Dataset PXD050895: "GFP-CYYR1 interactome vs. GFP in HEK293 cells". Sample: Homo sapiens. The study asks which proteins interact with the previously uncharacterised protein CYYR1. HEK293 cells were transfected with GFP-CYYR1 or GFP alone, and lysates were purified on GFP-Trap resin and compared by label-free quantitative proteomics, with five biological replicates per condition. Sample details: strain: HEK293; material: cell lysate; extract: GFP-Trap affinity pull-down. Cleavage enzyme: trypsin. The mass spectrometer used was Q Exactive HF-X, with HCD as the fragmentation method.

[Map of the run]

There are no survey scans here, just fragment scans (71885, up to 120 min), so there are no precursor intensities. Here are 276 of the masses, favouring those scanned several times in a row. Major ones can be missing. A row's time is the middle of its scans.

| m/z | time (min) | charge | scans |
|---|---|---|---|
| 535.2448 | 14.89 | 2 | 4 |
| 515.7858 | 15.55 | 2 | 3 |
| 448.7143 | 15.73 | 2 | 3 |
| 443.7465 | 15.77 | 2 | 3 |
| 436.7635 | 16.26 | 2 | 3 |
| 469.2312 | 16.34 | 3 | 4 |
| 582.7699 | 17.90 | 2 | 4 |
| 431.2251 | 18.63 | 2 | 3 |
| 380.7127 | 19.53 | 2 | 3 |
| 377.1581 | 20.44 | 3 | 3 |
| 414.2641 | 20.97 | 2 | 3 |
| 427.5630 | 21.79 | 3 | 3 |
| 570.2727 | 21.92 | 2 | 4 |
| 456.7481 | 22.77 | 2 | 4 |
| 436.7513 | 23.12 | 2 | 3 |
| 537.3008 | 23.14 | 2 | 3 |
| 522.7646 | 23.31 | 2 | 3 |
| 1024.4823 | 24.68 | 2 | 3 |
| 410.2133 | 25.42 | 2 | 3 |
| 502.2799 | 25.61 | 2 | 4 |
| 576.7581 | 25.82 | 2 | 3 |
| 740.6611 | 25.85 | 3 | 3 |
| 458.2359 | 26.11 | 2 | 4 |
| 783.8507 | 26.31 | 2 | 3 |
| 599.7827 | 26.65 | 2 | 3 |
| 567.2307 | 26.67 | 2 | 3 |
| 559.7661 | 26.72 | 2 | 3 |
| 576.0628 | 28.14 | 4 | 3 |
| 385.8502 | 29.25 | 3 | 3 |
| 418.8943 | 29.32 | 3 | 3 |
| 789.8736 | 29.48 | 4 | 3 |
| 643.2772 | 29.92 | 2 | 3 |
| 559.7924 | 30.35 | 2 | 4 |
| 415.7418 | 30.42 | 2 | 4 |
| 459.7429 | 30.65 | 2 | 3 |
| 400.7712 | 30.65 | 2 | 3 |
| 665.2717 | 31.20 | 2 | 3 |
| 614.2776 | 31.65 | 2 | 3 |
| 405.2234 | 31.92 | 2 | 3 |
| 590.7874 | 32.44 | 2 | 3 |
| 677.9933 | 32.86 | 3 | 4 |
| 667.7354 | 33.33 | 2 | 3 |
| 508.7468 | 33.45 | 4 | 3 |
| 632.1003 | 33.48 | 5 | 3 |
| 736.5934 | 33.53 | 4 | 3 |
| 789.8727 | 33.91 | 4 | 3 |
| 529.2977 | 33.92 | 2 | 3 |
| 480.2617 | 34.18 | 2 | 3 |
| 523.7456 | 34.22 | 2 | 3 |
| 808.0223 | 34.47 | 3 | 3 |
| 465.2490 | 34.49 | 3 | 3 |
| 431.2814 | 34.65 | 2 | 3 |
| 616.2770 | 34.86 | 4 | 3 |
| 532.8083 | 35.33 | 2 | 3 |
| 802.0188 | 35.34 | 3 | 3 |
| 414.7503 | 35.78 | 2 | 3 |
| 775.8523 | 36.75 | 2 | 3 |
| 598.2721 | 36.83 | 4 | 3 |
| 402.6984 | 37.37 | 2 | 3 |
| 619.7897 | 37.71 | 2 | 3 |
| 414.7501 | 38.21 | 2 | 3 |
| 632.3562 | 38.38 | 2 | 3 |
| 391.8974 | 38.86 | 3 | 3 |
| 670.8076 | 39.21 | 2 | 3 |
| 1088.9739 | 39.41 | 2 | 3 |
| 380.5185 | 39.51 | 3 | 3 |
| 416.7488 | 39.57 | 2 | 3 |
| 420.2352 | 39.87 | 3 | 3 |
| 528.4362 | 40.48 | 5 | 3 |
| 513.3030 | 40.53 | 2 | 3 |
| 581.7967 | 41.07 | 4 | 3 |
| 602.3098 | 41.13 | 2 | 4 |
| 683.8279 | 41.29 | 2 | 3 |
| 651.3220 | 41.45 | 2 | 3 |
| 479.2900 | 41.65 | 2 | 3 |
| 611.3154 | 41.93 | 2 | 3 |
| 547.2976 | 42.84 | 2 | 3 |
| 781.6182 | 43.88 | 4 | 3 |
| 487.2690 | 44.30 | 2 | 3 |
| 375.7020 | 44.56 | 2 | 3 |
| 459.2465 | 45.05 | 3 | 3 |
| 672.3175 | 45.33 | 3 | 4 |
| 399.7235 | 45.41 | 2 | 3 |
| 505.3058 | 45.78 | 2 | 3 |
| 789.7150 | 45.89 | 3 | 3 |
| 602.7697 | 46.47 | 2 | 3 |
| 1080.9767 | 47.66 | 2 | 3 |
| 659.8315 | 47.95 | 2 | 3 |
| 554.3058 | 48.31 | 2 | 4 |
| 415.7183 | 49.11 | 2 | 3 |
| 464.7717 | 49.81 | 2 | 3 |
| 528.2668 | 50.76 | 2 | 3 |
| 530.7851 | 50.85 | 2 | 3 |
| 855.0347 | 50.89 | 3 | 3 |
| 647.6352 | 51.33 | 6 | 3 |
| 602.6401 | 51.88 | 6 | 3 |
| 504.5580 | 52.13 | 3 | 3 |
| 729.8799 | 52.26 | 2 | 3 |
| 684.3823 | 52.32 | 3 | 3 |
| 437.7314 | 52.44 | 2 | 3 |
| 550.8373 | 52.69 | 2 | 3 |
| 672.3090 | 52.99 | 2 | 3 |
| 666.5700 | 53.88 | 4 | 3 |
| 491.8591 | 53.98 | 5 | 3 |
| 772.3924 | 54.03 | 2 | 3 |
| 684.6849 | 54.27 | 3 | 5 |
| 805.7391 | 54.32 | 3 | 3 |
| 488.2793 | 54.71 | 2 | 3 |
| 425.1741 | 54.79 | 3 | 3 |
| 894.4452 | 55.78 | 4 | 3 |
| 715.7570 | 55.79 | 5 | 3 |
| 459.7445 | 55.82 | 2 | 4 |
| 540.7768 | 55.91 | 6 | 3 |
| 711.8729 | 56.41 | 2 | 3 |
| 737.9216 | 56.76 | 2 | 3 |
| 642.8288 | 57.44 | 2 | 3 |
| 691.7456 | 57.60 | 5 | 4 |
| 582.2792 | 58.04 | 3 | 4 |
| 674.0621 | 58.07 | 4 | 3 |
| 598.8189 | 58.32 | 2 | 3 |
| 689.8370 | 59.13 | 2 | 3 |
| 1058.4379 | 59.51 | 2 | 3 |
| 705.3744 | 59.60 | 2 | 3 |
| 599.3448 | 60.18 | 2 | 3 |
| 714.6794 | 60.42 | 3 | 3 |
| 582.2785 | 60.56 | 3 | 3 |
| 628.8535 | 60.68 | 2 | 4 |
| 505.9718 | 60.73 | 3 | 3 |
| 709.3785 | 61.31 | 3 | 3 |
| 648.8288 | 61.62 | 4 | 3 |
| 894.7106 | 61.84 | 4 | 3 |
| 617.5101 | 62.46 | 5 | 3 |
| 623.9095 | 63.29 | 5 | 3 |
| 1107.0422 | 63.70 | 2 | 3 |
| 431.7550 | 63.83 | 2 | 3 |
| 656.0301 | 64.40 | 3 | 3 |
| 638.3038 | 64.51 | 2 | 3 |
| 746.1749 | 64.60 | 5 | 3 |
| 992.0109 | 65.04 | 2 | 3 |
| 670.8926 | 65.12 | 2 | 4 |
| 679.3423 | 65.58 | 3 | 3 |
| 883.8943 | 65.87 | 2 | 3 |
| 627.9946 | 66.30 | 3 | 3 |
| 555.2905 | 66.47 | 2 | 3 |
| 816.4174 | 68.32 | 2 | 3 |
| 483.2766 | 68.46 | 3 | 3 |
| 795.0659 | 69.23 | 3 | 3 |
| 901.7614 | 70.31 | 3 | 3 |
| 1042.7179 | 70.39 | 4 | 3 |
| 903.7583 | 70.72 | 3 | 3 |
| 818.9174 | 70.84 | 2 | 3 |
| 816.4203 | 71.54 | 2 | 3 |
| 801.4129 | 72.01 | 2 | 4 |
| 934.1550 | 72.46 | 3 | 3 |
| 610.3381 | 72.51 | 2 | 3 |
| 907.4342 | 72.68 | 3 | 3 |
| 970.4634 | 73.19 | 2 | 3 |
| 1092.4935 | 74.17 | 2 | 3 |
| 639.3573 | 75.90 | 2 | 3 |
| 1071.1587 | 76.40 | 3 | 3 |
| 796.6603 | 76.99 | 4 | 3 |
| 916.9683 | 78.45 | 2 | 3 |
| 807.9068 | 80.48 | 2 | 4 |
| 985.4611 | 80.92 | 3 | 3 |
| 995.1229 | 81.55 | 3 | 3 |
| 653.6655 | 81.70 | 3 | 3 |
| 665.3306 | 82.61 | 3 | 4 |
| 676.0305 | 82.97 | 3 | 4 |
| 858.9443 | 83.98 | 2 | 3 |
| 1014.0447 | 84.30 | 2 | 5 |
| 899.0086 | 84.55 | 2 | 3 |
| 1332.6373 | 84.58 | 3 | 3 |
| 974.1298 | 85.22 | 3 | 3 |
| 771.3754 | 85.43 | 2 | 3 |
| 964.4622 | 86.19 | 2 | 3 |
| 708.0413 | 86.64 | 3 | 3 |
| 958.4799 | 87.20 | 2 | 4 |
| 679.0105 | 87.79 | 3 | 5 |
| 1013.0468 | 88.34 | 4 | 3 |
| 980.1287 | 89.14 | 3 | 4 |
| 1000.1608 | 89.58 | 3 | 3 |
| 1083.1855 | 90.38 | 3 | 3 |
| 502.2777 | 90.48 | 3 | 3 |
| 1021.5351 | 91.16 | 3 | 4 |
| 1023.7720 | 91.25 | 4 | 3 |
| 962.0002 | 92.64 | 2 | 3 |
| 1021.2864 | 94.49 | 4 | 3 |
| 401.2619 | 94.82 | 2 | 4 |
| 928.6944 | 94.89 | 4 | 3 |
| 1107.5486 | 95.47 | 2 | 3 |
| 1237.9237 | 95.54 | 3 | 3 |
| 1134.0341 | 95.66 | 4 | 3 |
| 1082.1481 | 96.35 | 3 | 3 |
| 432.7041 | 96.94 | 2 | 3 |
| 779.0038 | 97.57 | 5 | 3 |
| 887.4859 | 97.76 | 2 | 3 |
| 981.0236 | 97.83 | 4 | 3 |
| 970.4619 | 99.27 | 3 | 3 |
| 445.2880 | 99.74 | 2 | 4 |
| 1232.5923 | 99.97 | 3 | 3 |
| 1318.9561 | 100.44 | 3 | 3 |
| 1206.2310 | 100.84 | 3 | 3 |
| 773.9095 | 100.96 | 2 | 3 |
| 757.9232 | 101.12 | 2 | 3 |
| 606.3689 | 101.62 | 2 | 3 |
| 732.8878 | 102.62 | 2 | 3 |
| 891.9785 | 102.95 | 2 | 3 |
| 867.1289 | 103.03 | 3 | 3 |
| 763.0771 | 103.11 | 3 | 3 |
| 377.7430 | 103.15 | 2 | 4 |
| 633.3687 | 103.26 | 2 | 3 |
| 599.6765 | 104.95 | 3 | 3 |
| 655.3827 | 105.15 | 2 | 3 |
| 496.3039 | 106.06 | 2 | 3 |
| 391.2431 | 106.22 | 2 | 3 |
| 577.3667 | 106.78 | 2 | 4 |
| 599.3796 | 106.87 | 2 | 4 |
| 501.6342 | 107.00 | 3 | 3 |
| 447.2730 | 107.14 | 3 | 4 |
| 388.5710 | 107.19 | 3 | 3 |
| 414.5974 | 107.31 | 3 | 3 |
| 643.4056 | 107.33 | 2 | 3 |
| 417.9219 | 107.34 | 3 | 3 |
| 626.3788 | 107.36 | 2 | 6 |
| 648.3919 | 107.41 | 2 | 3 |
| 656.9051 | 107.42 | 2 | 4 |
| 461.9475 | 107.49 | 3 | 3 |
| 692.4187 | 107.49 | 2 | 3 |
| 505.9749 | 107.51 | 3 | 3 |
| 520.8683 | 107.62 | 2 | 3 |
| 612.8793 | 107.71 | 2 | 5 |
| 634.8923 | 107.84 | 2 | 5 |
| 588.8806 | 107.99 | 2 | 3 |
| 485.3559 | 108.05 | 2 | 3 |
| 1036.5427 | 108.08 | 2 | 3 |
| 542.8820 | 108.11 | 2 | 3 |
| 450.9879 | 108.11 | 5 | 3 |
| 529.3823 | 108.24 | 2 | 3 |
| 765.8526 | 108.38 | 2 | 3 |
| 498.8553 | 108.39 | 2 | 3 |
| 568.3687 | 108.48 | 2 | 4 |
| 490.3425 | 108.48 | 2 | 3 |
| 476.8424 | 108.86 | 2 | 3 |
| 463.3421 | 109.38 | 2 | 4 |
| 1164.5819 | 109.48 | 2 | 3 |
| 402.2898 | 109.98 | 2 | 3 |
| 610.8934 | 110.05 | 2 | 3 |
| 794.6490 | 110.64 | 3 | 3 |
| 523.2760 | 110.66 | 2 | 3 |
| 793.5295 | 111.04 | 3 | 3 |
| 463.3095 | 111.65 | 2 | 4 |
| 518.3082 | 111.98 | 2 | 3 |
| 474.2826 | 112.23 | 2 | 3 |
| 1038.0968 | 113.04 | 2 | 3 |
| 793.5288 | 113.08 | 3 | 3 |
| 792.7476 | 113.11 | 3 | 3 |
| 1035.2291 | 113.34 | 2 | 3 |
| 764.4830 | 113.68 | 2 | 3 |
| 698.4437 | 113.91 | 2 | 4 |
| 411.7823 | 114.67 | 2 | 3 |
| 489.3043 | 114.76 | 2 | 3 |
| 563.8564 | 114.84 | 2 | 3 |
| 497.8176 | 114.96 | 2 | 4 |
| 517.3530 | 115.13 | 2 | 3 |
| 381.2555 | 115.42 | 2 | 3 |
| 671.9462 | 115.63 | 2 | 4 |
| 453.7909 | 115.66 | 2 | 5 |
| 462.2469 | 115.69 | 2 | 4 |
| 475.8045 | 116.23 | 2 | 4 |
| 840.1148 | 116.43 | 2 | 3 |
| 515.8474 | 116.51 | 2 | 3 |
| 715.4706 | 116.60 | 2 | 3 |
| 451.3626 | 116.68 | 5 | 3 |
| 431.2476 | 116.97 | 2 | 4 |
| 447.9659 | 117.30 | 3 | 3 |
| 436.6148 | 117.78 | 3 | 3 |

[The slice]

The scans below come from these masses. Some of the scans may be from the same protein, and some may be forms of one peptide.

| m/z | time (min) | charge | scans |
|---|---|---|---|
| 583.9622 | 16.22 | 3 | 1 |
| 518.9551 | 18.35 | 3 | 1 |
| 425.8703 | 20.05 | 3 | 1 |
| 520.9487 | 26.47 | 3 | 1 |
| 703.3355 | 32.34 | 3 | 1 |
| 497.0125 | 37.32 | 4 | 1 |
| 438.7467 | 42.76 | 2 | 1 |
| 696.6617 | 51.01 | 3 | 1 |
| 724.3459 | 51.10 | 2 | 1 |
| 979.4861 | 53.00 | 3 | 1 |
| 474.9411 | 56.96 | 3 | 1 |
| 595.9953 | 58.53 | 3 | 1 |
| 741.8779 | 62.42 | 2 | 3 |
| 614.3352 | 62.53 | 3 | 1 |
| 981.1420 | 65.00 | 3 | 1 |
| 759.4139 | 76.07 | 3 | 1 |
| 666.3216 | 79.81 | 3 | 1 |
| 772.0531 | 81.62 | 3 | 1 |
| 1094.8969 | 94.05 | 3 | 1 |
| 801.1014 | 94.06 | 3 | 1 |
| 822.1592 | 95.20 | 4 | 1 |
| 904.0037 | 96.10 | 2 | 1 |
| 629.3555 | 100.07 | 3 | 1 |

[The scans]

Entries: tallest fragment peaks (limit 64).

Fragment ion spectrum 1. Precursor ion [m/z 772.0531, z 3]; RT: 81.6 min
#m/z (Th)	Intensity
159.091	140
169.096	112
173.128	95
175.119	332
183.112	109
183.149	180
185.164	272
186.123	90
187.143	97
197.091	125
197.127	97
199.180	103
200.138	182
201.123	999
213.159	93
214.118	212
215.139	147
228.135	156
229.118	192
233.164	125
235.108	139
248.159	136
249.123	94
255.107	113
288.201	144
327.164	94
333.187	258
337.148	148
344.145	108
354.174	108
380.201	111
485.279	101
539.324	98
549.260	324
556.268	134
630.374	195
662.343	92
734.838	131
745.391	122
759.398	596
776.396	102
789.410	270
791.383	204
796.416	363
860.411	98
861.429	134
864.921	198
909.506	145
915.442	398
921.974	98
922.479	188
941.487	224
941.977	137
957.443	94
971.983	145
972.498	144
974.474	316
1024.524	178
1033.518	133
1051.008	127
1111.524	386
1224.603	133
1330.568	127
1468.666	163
Assigned peaks: y1 +R = 175.119; y2 +L = 288.201; y5 +GVW = 630.374; y6 +D = 745.391; y7 +D = 860.411; y8 +N = 974.474; y9 +H = 1111.524; y9++ = 556.268; y10 +I = 1224.603; y12 +DE = 1468.666; y12++ = 734.838; y13++ +I = 791.383; y14++ +F = 864.921; y15++ +T = 915.442; y16++ +I = 971.983; y18++ +GT = 1051.008; b2 +VN = 214.118; b5 +GTI = 485.279; y8-NH3 = 957.443; b2-NH3 = 197.091; b4-H2O = 354.174; b12-NH3++ = 662.343; a2 = 186.123; immonium W = 159.091
ID: VNGTITFIDEIHNDDGVWLR
Estimated confidence: very strong, 99%

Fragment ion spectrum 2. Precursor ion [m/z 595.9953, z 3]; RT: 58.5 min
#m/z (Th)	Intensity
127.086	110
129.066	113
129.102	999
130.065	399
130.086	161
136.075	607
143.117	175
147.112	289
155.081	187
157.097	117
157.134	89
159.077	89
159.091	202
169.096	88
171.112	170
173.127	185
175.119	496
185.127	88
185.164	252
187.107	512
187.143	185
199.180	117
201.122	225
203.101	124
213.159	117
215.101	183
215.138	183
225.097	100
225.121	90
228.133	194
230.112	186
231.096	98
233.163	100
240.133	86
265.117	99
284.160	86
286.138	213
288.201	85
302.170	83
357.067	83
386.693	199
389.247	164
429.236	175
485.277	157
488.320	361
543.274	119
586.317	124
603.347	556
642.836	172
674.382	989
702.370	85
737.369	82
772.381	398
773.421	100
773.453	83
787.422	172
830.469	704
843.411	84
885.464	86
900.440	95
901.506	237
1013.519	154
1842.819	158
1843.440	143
Assigned peaks: y1 +R = 175.119; y2 +I = 288.201; y3 +T = 389.247; y4 +V = 488.320; y5 +D = 603.347; y6 +A = 674.382; y7 +V = 773.453; y8 +G = 830.469; y9 +A = 901.506; b2 +TQ = 230.112; b7 = 772.381; b7++ = 386.693; b8 +I = 885.464; b10 +AG = 1013.519; y5-NH3 = 586.317; int(AGV) = 228.133; int(IGD) = 286.138
ID: TQKEIGDIAGVADVTIR
Estimated confidence: very strong, 99%

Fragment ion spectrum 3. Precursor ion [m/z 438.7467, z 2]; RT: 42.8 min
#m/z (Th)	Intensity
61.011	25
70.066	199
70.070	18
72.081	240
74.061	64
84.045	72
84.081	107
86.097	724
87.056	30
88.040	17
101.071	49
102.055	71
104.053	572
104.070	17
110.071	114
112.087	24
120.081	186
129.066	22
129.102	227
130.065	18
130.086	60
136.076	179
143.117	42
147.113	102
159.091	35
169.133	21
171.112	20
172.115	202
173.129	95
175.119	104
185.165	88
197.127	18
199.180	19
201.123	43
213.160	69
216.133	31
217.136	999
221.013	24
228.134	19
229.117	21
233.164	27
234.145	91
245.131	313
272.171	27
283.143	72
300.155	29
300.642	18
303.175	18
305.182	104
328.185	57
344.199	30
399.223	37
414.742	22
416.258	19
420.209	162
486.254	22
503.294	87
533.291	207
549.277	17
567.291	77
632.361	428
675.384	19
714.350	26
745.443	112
Assigned peaks: y1 +K = 147.113; y2 +S = 234.145; y3 +A = 305.182; y4 +D = 420.209; y5 +I = 533.291; y6 +V = 632.361; y7 +L = 745.443; b2 +ML = 245.131; b3 +V = 344.199; y1-H2O = 129.102; y1-NH3 = 130.086; y2-H2O = 216.133; a2 = 217.136; int(LV-CO) = 185.165; int(ID-CO) = 201.123; int(LV) = 213.160; int(ID) = 229.117; int(IDA) = 300.155; int(VID) = 328.185; int(VIDA) = 399.223; immonium V = 72.081; immonium K-NH3 = 84.081; immonium L/I = 86.097; immonium D = 88.040; immonium M = 104.053
ID: MLVIDASK
Estimated confidence: very strong, 99%

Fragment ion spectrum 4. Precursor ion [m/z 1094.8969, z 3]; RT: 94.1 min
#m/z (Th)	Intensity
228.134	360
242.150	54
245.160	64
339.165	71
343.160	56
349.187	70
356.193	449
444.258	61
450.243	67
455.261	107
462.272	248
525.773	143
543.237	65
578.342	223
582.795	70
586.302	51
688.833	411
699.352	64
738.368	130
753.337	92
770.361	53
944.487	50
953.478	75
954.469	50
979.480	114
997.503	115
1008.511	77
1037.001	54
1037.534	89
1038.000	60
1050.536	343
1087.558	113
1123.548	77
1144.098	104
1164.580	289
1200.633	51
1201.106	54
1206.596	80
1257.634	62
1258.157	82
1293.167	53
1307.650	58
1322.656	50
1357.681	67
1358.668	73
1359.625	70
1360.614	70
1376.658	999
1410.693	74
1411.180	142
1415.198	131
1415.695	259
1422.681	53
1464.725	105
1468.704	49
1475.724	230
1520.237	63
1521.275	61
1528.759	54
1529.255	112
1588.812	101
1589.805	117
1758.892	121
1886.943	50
Assigned peaks: y4 = 450.243; y5 +K = 578.342; b2 +NI = 228.134; b3 +Q = 356.193; b4 +V = 455.261; b7 +DEA = 770.361; b9 +NL = 997.503; y12-H2O = 1357.681; y12-NH3 = 1358.668; b3-NH3 = 339.165; b7-NH3 = 753.337; b9-H2O = 979.480; int(QVD) = 343.160
ID: NIQVDEANLLTWQGLIVPDNPPYNKGAFR
Estimated confidence: strong, 90%

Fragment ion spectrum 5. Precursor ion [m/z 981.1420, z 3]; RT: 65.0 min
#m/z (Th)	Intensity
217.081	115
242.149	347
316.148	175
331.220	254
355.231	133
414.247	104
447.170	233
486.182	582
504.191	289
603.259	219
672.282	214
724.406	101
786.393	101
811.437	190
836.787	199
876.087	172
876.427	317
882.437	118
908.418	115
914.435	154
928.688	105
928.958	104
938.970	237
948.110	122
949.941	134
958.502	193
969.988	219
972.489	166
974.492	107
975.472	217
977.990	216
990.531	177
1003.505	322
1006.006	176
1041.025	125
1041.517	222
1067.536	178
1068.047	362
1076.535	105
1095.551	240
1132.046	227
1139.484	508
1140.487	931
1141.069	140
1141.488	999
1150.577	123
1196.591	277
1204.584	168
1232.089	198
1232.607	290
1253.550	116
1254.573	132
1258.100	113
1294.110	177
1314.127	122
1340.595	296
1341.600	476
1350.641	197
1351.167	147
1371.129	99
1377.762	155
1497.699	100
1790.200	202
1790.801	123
Assigned peaks: y2 +RR = 331.220; y16++ = 882.437; y17++ +I = 938.970; y18++ +E = 1003.505; y19++ +K = 1067.536; y20++ +E = 1132.046; y21++ +E = 1196.591; y22++ +A = 1232.089; y23+++ +Y = 876.087; y24++ +D = 1371.129; y24+++ = 914.435; y25+++ +T = 948.110; b3 +VTD = 316.148; precursor-NH3+++ = 975.472; y23+++ iso1 = 876.427; y19++ iso1 = 1068.047
ID: VTDYAEEKEIQSSNLETAMSVIGDRR
Estimated confidence: strong, 90%

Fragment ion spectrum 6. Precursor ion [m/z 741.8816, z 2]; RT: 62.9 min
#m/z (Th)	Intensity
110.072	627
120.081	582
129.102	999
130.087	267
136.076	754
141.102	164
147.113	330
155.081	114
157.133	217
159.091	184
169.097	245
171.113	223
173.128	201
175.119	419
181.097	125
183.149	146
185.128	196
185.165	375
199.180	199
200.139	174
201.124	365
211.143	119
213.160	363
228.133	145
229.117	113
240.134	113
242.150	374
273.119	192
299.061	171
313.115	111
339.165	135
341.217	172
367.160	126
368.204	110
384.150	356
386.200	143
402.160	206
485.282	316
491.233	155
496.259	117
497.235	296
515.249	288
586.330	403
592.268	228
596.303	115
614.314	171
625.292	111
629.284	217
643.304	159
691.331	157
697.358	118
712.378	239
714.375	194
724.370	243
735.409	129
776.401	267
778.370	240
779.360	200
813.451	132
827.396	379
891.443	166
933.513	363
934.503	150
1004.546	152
Assigned peaks: none
ID: unidentified

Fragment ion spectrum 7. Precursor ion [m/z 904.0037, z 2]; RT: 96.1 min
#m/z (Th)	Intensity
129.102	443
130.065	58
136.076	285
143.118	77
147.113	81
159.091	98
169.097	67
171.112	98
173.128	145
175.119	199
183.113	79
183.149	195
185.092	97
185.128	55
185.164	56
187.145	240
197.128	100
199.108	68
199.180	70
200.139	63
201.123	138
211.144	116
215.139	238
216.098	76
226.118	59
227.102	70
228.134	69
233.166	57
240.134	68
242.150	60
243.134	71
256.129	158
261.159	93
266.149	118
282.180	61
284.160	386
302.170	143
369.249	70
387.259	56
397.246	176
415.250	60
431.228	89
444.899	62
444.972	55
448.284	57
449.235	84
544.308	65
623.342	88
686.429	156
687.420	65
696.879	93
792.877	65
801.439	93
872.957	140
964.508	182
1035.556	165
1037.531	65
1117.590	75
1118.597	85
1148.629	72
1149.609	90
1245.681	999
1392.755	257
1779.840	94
Assigned peaks: y1 +R = 175.119; y7 = 801.439; y8 +Y = 964.508; y10 +IA = 1148.629; y11 +P = 1245.681; y11++ = 623.342; y12 +F = 1392.755; y12++ = 696.879; b2 +LT = 215.139; b3 +S = 302.170; b4 +I = 415.250; b2-H2O = 197.128; b3-H2O = 284.160; b4-H2O = 397.246; b5-H2O = 544.308; a2 = 187.145; a4 = 387.259; int(SI-CO) = 173.128; int(SI-H2O) = 183.113; int(PI-CO) = 183.149; int(IA) = 185.128; int(SI) = 201.123; int(PI) = 211.144; int(IF-CO) = 233.166; int(IF) = 261.159; int(PIA) = 282.180; int(TSIF) = 449.235; immonium Y = 136.076
ID: LTSIFPIAYDGEVLLR
Estimated confidence: very strong, 99%

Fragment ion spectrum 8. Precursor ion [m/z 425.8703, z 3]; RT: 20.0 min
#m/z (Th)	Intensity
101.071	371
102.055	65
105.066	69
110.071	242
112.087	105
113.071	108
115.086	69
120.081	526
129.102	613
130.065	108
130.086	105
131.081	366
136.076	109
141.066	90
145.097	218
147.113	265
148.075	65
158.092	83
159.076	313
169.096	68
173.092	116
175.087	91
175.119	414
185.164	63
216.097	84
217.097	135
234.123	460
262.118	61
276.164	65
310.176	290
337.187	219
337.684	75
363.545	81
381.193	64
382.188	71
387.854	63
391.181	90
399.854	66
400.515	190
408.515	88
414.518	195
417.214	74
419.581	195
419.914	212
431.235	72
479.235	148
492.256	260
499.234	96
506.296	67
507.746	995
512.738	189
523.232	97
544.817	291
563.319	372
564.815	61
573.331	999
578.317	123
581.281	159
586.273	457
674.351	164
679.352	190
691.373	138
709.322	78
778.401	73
Assigned peaks: y1 +R = 175.119; y4 +YGP = 492.256; y8++ = 479.235; y9++ +G = 507.746; y10++ +F = 581.281; y10+++ = 387.854; b2 +NF = 262.118; y1-NH3 = 158.092; y9-NH3++ = 499.234; a2 = 234.123; immonium H = 110.071; immonium R-NH3 = 112.087; immonium F = 120.081; immonium Y = 136.076
ID: NFGGHRDYGPR
Estimated confidence: very strong, 99%

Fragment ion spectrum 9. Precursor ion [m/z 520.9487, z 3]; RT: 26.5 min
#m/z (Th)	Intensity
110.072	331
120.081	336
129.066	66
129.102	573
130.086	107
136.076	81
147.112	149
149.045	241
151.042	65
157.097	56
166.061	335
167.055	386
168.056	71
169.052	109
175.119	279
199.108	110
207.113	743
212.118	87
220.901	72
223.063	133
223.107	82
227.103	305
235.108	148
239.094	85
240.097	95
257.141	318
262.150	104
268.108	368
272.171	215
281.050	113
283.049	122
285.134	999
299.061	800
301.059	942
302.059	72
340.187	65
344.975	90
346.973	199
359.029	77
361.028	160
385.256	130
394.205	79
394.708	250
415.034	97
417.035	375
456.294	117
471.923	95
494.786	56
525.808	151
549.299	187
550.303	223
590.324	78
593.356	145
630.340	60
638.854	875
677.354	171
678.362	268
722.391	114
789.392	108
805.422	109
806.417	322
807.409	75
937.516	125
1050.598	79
Assigned peaks: y1 +R = 175.119; y3 +PI = 385.256; y4 +A = 456.294; y5 +H = 593.356; y6 +E = 722.391; y8 +SK = 937.516; y9 +L = 1050.598; y9++ = 525.808; y10++ +E = 590.324; y11++ +P = 638.854; y12+++ +H = 471.923; b2 +FH = 285.134; y11-NH3++ = 630.340; a2 = 257.141; int(PEL) = 340.187; immonium H = 110.072; immonium F = 120.081
ID: FHPELSKEHAPIR
Estimated confidence: very strong, 99%

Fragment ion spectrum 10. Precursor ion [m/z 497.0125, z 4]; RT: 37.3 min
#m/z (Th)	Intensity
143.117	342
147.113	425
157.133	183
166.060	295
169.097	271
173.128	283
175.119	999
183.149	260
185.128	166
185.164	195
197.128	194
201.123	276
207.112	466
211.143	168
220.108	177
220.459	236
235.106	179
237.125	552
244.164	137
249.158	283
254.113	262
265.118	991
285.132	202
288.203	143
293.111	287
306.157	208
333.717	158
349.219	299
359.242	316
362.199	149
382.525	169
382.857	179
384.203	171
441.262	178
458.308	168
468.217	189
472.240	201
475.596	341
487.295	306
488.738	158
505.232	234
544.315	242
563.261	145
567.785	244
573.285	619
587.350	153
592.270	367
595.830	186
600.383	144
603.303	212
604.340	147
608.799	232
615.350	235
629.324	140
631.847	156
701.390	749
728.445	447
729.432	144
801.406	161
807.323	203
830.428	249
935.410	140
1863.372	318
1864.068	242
Assigned peaks: y1 +R = 175.119; y2 +M = 306.157; y4 +QE = 563.261; y6 +DE = 807.323; y7++ +K = 468.217; y9++ +PL = 573.285; y9+++ = 382.525; y10++ +A = 608.799; y16+++ = 629.324; b3 +VHF = 384.203; y9+++ iso1 = 382.857
ID: VHFSIGKAPLKDEQEMR
Estimated confidence: very strong, 99%

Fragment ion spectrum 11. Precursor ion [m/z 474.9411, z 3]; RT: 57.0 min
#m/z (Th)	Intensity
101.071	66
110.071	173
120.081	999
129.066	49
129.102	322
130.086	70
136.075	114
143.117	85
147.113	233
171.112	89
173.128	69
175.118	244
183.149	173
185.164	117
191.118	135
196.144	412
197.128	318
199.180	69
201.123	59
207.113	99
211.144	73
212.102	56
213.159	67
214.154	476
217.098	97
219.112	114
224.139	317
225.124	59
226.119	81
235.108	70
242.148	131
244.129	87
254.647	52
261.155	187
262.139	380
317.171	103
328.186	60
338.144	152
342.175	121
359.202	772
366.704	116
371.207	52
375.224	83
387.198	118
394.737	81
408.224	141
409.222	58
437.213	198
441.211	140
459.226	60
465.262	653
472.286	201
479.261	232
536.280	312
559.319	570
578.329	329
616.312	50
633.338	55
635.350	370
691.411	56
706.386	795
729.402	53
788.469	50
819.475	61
Assigned peaks: y1 +K = 147.113; y2 +N = 261.155; y3 +F = 408.224; y4 +A = 479.261; y5 +V = 578.329; y6 +I = 691.411; y7 +P = 788.469; y7++ = 394.737; b3 +AEH = 338.144; b4 +V = 437.213; b4++ = 219.112; b5 +V = 536.280; b6 +V = 635.350; b7++ +P = 366.704; y1-H2O = 129.102; y1-NH3 = 130.086; y2-NH3 = 244.129; immonium H = 110.071; immonium F = 120.081
ID: AEHVVVPIVAFNK
Estimated confidence: very strong, 99%

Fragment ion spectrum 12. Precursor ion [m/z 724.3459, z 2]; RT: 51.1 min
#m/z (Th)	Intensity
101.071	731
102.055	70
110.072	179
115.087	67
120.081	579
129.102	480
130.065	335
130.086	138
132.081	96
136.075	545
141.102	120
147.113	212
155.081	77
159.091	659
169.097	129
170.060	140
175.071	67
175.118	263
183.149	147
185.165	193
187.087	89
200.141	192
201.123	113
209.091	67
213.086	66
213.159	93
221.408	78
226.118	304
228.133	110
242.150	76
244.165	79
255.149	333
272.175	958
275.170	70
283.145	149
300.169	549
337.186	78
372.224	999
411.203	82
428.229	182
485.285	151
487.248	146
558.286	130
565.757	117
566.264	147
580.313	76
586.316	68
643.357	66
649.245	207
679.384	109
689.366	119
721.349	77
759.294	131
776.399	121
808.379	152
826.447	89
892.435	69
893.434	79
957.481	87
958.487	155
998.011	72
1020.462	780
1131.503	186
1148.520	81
Assigned peaks: y1 +K = 147.113; y2 +Q = 275.170; y3 +P = 372.224; y4 +D = 487.248; y5 +A = 558.286; y6 +Y = 721.349; y7 +S = 808.379; y9 +PD = 1020.462; y10 +Q = 1148.520; b2 +WL = 300.169; b3 +Q = 428.229; y1-H2O = 129.102; y1-NH3 = 130.086; y10-NH3 = 1131.503; y10-H2O++ = 565.757; b3-NH3 = 411.203; a2 = 272.175; int(PD) = 213.086; int(QP) = 226.118; int(LQ) = 242.150; int(PDSYAD) = 649.245; immonium Q = 101.071; immonium Y = 136.075; immonium W = 159.091; y10-H2O++ iso1 = 566.264
ID: WLQPDSYADPQK
Estimated confidence: very strong, 99%

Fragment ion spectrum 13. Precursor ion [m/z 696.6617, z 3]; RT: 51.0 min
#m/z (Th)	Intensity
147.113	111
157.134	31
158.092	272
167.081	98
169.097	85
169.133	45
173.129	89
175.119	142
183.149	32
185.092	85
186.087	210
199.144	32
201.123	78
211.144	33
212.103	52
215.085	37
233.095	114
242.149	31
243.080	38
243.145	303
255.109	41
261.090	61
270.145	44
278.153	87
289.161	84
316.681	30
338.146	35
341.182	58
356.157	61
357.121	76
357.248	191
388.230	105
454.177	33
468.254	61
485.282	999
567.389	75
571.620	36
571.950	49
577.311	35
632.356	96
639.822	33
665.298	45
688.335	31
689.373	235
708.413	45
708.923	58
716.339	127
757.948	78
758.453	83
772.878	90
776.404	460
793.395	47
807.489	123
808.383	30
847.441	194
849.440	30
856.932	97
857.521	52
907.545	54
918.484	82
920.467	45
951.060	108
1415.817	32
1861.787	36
Assigned peaks: none
ID: no confident match

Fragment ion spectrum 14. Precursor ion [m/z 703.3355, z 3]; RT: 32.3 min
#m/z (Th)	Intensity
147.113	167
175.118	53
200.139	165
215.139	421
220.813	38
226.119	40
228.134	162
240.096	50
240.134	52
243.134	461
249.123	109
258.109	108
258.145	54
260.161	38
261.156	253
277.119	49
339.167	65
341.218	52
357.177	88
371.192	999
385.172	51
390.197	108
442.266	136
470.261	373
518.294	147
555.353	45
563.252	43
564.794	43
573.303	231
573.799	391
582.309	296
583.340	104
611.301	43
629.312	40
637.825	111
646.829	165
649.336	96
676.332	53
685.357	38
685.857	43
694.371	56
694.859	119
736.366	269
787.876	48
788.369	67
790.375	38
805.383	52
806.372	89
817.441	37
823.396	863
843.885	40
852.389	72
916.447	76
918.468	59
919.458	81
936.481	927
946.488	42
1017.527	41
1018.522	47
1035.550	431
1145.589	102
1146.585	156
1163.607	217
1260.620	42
Assigned peaks: y1 +K = 147.113; y7 = 817.441; y8 +E = 946.488; y13++ = 787.876; y15++ +KE = 916.447; y15+++ = 611.301; b2 +FE = 277.119; y2-NH3 = 258.145; y14-NH3++ = 843.885; a2 = 249.123
ID: FEKEFTDHQETQAELQK
Estimated confidence: strong, 90%
Probable co-eluting peptide: LEQVLSSMKENK/2 at m/z 703.37, with b2 = 243.134; y2 = 261.156; b3 = 371.192; y3 = 390.197; b4 = 470.261; y4 = 518.294; y5 = 649.336; y6 = 736.366; y7 = 823.396; y8 = 936.481; y9 = 1035.550; b10 = 1145.589; y10 = 1163.607

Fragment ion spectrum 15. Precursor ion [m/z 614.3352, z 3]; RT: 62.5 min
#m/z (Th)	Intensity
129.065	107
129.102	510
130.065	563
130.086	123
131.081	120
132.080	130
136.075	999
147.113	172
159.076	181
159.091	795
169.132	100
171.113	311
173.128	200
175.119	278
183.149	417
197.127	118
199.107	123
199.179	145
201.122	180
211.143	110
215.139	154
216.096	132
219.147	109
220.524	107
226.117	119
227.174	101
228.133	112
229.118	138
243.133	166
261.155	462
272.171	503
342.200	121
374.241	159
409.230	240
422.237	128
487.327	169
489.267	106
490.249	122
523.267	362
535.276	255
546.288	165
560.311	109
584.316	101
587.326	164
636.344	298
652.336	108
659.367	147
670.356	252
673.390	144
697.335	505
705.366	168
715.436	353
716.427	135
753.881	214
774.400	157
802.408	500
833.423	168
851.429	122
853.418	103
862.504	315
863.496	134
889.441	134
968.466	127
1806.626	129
Assigned peaks: y1 +K = 147.113; y2 +N = 261.155; y2++ = 131.081; y3 +I = 374.241; y4 +L = 487.327; y6 +VE = 715.436; y7 +F = 862.504; b5 = 523.267; b6 +L = 636.344; b8 +SQ = 851.429; b9++ +Q = 490.249; y1-H2O = 129.102; y1-NH3 = 130.086; b7-H2O = 705.366; b8-H2O = 833.423; int(VEL) = 342.200; int(FVEL) = 489.267
ID: TQHGVLSQQFVELINK
Estimated confidence: very strong, 99%

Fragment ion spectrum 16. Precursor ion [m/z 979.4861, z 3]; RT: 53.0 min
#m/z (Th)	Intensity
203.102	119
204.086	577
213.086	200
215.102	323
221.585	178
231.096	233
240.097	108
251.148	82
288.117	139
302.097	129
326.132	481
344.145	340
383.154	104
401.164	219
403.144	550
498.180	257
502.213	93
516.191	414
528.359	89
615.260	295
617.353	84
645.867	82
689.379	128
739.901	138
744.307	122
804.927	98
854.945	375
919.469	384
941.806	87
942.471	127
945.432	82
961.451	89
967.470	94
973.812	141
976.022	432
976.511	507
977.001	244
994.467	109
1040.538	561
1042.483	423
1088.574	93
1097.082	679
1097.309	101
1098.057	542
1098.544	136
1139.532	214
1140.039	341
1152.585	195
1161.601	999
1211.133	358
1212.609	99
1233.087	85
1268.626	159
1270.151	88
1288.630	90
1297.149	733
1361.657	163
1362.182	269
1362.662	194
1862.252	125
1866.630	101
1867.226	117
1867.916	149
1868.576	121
Assigned peaks: y4 = 528.359; y10++ = 617.353; y11++ +G = 645.867; y12++ +S = 689.379; y13++ +T = 739.901; y15++ +TE = 854.945; y16++ +E = 919.469; y17++ +L = 976.022; y18++ +E = 1040.538; y19++ +L = 1097.082; y20++ +E = 1161.601; y21++ +V = 1211.133; y22++ +D = 1268.626; y23++ +G = 1297.149; y24++ +E = 1361.657; y25+++ +T = 941.806; b2 +(ac)-AT = 215.102; b3 +E = 344.145; b4 +G = 401.164; b5 +D = 516.191; b6 +V = 615.260; b7 +E = 744.307; y19-NH3++ = 1088.574; y20-H2O++ = 1152.585; y23-NH3++ = 1288.630; b3-H2O = 326.132; b4-H2O = 383.154; b5-H2O = 498.180; precursor-NH3+++ = 973.812; int(TE-CO) = 203.102; int(TE-H2O) = 213.086; int(TE) = 231.096; int(TEG) = 288.117; int(EGD) = 302.097; int(TEGD) = 403.144
ID: (ac)-ATEGDVELELETETSGPERPPEKPRK
Estimated confidence: very strong, 99%

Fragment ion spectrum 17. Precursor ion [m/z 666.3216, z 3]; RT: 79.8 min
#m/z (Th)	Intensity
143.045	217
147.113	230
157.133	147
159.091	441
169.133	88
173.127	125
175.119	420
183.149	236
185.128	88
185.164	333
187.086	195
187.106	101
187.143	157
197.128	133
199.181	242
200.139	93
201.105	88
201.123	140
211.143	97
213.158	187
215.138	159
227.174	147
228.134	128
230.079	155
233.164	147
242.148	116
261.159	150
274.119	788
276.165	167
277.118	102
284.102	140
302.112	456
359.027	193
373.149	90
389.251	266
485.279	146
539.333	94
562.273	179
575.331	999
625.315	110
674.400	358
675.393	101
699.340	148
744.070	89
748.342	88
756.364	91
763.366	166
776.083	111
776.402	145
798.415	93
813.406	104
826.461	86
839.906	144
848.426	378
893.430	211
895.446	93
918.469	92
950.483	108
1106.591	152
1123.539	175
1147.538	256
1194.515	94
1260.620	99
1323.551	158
Assigned peaks: y1 +R = 175.119; y2 +T = 276.165; y3 +I = 389.251; y4 +W = 575.331; y5 +V = 674.400; y9 = 1147.538; y10 +L = 1260.620; y11++ +H = 699.340; y12++ +N = 756.364; y14++ +AL = 848.426; b2 +DW = 302.112; b3 +A = 373.149; b10 = 1194.515; b11 +E = 1323.551; y14-NH3++ = 839.906; b2-H2O = 284.102; a2 = 274.119; int(AL-CO) = 157.133; int(AL) = 185.128; int(IT-CO) = 187.143; int(IT-H2O) = 197.128; int(LN-CO) = 200.139; int(IT) = 215.138; int(LN) = 228.134; immonium W = 159.091
ID: DWALNHLDDNEVWITR
Estimated confidence: very strong, 99%

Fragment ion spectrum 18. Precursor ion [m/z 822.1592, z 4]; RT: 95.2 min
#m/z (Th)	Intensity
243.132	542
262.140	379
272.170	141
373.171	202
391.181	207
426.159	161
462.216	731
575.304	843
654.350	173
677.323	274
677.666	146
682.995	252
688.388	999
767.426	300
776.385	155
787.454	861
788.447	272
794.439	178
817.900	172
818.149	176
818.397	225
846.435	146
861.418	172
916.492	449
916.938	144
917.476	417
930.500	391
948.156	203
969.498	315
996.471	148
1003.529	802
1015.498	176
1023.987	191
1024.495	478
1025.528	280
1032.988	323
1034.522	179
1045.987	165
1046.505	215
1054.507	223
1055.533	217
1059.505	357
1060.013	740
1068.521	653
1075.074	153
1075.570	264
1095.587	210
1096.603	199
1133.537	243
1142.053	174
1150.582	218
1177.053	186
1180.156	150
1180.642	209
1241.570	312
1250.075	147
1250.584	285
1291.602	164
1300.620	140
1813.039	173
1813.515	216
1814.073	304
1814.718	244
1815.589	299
Assigned peaks: y2 +DK = 262.140; y3 +E = 391.181; y4 +A = 462.216; y5 +L = 575.304; y6 +I = 688.388; y7 +V = 787.454; y8 +E = 916.492; y9 +S = 1003.529; y10 +F = 1150.582; y25+++ = 948.156; b18++ = 1032.988; b19++ +A = 1068.521; b20++ +F = 1142.053; b22++ +SE = 1250.075; y3-H2O = 373.171; y19-NH3++ = 1025.528; b4-H2O = 426.159; b15-NH3++ = 916.938; b18-H2O++ = 1023.987; b18-NH3++ = 1024.495; b19-H2O++ = 1059.505; b19-NH3++ = 1060.013; b20-NH3++ = 1133.537; b21-NH3++ = 1177.053; b22-NH3++ = 1241.570; precursor-NH3++++ = 817.900; precursor-NH3++++ iso1 = 818.149; precursor-NH3++++ iso2 = 818.397; b22++ iso1 = 1250.584
ID: QAEDIRDIYDFRDVLGTGAFSEVILAEDK
Estimated confidence: strong, 90%

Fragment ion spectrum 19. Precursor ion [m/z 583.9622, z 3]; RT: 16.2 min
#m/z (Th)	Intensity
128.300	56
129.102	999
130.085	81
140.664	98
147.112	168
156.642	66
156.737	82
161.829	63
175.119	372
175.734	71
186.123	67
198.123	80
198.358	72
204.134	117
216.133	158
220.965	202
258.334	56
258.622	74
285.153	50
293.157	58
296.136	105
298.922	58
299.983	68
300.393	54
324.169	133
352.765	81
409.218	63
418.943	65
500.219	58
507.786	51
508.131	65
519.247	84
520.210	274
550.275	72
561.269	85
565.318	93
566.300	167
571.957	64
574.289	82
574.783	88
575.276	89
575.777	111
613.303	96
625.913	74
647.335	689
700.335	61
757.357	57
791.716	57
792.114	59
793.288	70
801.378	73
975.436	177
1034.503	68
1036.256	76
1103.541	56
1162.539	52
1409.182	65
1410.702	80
Assigned peaks: y1 +K = 147.112; y2 +G = 204.134; y6 = 550.275; y7 +P = 647.335; y7++ = 324.169; b5 = 500.219; b6 +I = 613.303; b7 +S = 700.335; b8 +T = 801.378; b10 +SS = 975.436; b11 +K = 1103.541; y1-H2O = 129.102; y1-NH3 = 130.085; y2-H2O = 186.123; int(GNI) = 285.153
ID: GDRGNISTSSKPASTSGK
Estimated confidence: very strong, 99%

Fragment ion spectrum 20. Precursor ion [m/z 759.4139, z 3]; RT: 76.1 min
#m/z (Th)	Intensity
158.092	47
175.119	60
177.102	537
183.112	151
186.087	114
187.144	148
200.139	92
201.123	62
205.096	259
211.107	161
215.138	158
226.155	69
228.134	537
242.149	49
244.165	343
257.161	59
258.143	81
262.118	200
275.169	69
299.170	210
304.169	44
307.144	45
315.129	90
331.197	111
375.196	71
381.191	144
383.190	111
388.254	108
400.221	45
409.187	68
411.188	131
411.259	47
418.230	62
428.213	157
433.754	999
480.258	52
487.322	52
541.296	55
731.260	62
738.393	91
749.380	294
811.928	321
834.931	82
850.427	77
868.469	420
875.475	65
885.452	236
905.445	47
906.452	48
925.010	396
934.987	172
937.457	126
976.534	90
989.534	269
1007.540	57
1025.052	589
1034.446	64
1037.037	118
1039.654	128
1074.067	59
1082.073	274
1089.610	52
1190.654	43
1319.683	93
Assigned peaks: y2 +PK = 244.165; y3 +S = 331.197; y4 +S = 418.230; y7 +PSF = 749.380; y7++ = 375.196; y8 +T = 850.427; y9 +S = 937.457; y13 = 1319.683; y14++ +R = 738.393; y15++ +F = 811.928; y16++ +L = 868.469; y17++ +L = 925.010; y18++ +E = 989.534; y19++ +A = 1025.052; y20++ +N = 1082.073; b2 +IN = 228.134; b3 +A = 299.170; b4 +E = 428.213; b5 +L = 541.296; y2-H2O = 226.155; y4-H2O = 400.221; b2-NH3 = 211.107; b4-NH3 = 411.188; a2 = 200.139; int(NA-CO) = 158.092; int(LS-H2O) = 183.112; int(NA) = 186.087; int(LS) = 201.123; int(NAE) = 315.129
ID: INAELLFRPTALSTPSFSSPK
Estimated confidence: very strong, 99%
Probable co-eluting peptide: TILTLTGVSTLGDVK/2 at m/z 759.44, with b2 = 215.138; y9 = 875.475; y10 = 976.534; y11 = 1089.610; y12 = 1190.654

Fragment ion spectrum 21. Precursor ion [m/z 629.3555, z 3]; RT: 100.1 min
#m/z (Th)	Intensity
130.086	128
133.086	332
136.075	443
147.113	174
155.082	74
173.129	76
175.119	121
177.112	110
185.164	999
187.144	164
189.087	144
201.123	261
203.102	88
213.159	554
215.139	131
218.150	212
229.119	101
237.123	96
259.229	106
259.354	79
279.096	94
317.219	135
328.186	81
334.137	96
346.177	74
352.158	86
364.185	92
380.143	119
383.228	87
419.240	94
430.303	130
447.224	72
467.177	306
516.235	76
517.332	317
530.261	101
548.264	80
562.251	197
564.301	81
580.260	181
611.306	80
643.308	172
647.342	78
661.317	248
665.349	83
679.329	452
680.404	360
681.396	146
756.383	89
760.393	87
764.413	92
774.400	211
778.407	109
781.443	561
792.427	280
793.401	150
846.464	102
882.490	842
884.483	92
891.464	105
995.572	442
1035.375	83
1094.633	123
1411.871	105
Assigned peaks: y1 +K = 147.113; y2 +A = 218.150; y3 +V = 317.219; y4 +L = 430.303; y5 +S = 517.332; y6 +Y = 680.404; y7 +T = 781.443; y8 +T = 882.490; y9 +I = 995.572; y10 +V = 1094.633; b2 +VL = 213.159; b5 +STY = 564.301; b6 +D = 679.329; b7 +I = 792.427; y1-NH3 = 130.086; y2-NH3 = 201.123; y7-NH3 = 764.413; b4-H2O = 383.228; b6-H2O = 661.317; b7-H2O = 774.400; a2 = 185.164; int(IT-CO) = 187.144; int(ST) = 189.087; int(TT) = 203.102; int(IT) = 215.139; int(DI) = 229.119; int(YD) = 279.096; int(DIV) = 328.186; int(YSL-H2O) = 346.177; int(YSL) = 364.185; int(TYD) = 380.143; int(STYD) = 467.177; immonium Y = 136.075
ID: VLSTYDIVITTYSLVAK
Estimated confidence: very strong, 99%

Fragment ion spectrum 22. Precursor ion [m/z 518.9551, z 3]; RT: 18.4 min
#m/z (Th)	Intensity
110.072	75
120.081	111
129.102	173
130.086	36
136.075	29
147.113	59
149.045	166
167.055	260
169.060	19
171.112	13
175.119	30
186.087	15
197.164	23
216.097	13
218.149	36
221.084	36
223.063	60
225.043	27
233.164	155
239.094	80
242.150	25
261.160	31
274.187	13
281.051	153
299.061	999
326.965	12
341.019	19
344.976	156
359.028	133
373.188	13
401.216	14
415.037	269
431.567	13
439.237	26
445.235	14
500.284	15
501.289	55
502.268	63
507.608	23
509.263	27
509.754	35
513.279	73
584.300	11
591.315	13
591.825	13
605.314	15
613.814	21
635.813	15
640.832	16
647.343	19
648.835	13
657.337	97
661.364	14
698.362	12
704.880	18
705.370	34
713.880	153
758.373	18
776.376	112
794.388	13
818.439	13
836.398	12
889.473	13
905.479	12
Assigned peaks: y1 +K = 147.113; y2 +A = 218.149; y6 = 698.362; y11++ = 657.337; y12++ +L = 713.880; b12++ = 704.880; y1-H2O = 129.102; y1-NH3 = 130.086; y10-NH3++ = 605.314; y12-NH3++ = 705.370; b10-H2O++ = 591.825; precursor-NH3+++ = 513.279; immonium H = 110.072; immonium F = 120.081
ID: KLSRPFQNQTHAK
Estimated confidence: very strong, 99%

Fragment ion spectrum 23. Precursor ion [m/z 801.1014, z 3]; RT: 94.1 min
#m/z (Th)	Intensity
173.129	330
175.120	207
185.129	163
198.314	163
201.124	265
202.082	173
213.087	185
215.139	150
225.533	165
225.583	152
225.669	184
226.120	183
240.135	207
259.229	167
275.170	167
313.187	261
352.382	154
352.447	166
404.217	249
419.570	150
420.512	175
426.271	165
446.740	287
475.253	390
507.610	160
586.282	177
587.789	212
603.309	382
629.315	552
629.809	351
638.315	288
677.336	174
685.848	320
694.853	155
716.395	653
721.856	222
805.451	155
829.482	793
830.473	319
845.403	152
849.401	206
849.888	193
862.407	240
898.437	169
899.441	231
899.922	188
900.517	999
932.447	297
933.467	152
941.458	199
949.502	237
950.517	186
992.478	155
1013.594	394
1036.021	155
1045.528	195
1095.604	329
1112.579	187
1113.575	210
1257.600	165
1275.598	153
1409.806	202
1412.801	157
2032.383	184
Assigned peaks: y3 +GAK = 275.170; y4 +E = 404.217; y5 +A = 475.253; y6 +Q = 603.309; y7 +L = 716.395; y8 +L = 829.482; y9 +A = 900.517; y10 +L = 1013.594; b8 = 845.403; b9 +S = 932.447; b10 +L = 1045.528; b11++ +E = 587.789; b12 +T = 1275.598; b12++ = 638.315; b13++ +L = 694.853; y6-NH3 = 586.282; y16-H2O++ = 805.451; b12-H2O = 1257.600; b12-H2O++ = 629.315; b12-NH3++ = 629.809; b13-H2O++ = 685.848; a2 = 201.124; int(LA) = 185.129; int(TL) = 215.139; int(LQA) = 313.187; int(ALLQ) = 426.271
ID: LDRQSSSASLETLLALLQAEGAK
Estimated confidence: very strong, 99%

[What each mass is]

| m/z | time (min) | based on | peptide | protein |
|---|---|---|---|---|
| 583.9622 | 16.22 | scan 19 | GDRGNISTSSKPASTSGK | MYCBP2 |
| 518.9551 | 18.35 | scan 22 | KLSRPFQNQTHAK | MAPK8 (or a close relative) |
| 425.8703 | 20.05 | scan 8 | NFGGHRDYGPR | TAF15 |
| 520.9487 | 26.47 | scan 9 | FHPELSKEHAPIR | MYCBP2 |
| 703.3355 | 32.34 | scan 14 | FEKEFTDHQETQAELQK | DIAPH3 |
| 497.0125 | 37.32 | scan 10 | VHFSIGKAPLKDEQEMR | MYCBP2 |
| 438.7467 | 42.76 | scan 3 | MLVIDASK | MAPK8 |
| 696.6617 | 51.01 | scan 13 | no label | - |
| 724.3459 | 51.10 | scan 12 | WLQPDSYADPQK | MYCBP2 |
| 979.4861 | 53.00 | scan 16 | (ac)-ATEGDVELELETETSGPERPPEKPRK | HYPK |
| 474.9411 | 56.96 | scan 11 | AEHVVVPIVAFNK | MORC3 |
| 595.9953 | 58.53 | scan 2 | TQKEIGDIAGVADVTIR | GTF2B |
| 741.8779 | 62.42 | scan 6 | no label | - |
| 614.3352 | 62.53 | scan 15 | TQHGVLSQQFVELINK | STX4 |
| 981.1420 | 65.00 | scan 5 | VTDYAEEKEIQSSNLETAMSVIGDRR | HYPK |
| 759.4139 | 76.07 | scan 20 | INAELLFRPTALSTPSFSSPK | MORC3 |
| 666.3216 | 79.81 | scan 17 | DWALNHLDDNEVWITR | ACTR5 |
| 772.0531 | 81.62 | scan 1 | VNGTITFIDEIHNDDGVWLR | MYCBP2 |
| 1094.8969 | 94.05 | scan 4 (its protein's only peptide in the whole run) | NIQVDEANLLTWQGLIVPDNPPYNKGAFR | UBE2L5 (rests on one peptide) |
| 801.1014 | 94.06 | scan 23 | LDRQSSSASLETLLALLQAEGAK | VPS37B |
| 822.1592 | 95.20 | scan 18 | QAEDIRDIYDFRDVLGTGAFSEVILAEDK | CAMK1 |
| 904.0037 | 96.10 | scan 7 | LTSIFPIAYDGEVLLR | MYCBP2 |
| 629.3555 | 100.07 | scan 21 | VLSTYDIVITTYSLVAK | TTF2 |

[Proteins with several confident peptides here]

- Scans 1, 7, 9, 10, 12 and 19: 6 peptides of E3 ubiquitin-protein ligase MYCBP2 (MYCBP2, O75592). These scans cover residues 1602-1617, 2258-2269, 2497-2516, 2714-2731, 2967-2983 and 3057-3069 of its 4678 residues.
- Scans 3 and 22: 2 peptides of Mitogen-activated protein kinase 8 (MAPK8, P45983). These scans cover residues 56-68 and 301-308 of its 427 residues. 1 of the peptides could also come from a close relative.
- Scans 5 and 16: 2 peptides of Huntingtin-interacting protein K (HYPK, Q9NX55). These scans cover residues 2-27 and 38-63 of its 121 residues.
- Scans 11 and 20: 2 peptides of MORC family CW-type zinc finger protein 3 (MORC3, Q14149). These scans cover residues 140-152 and 485-505 of its 939 residues.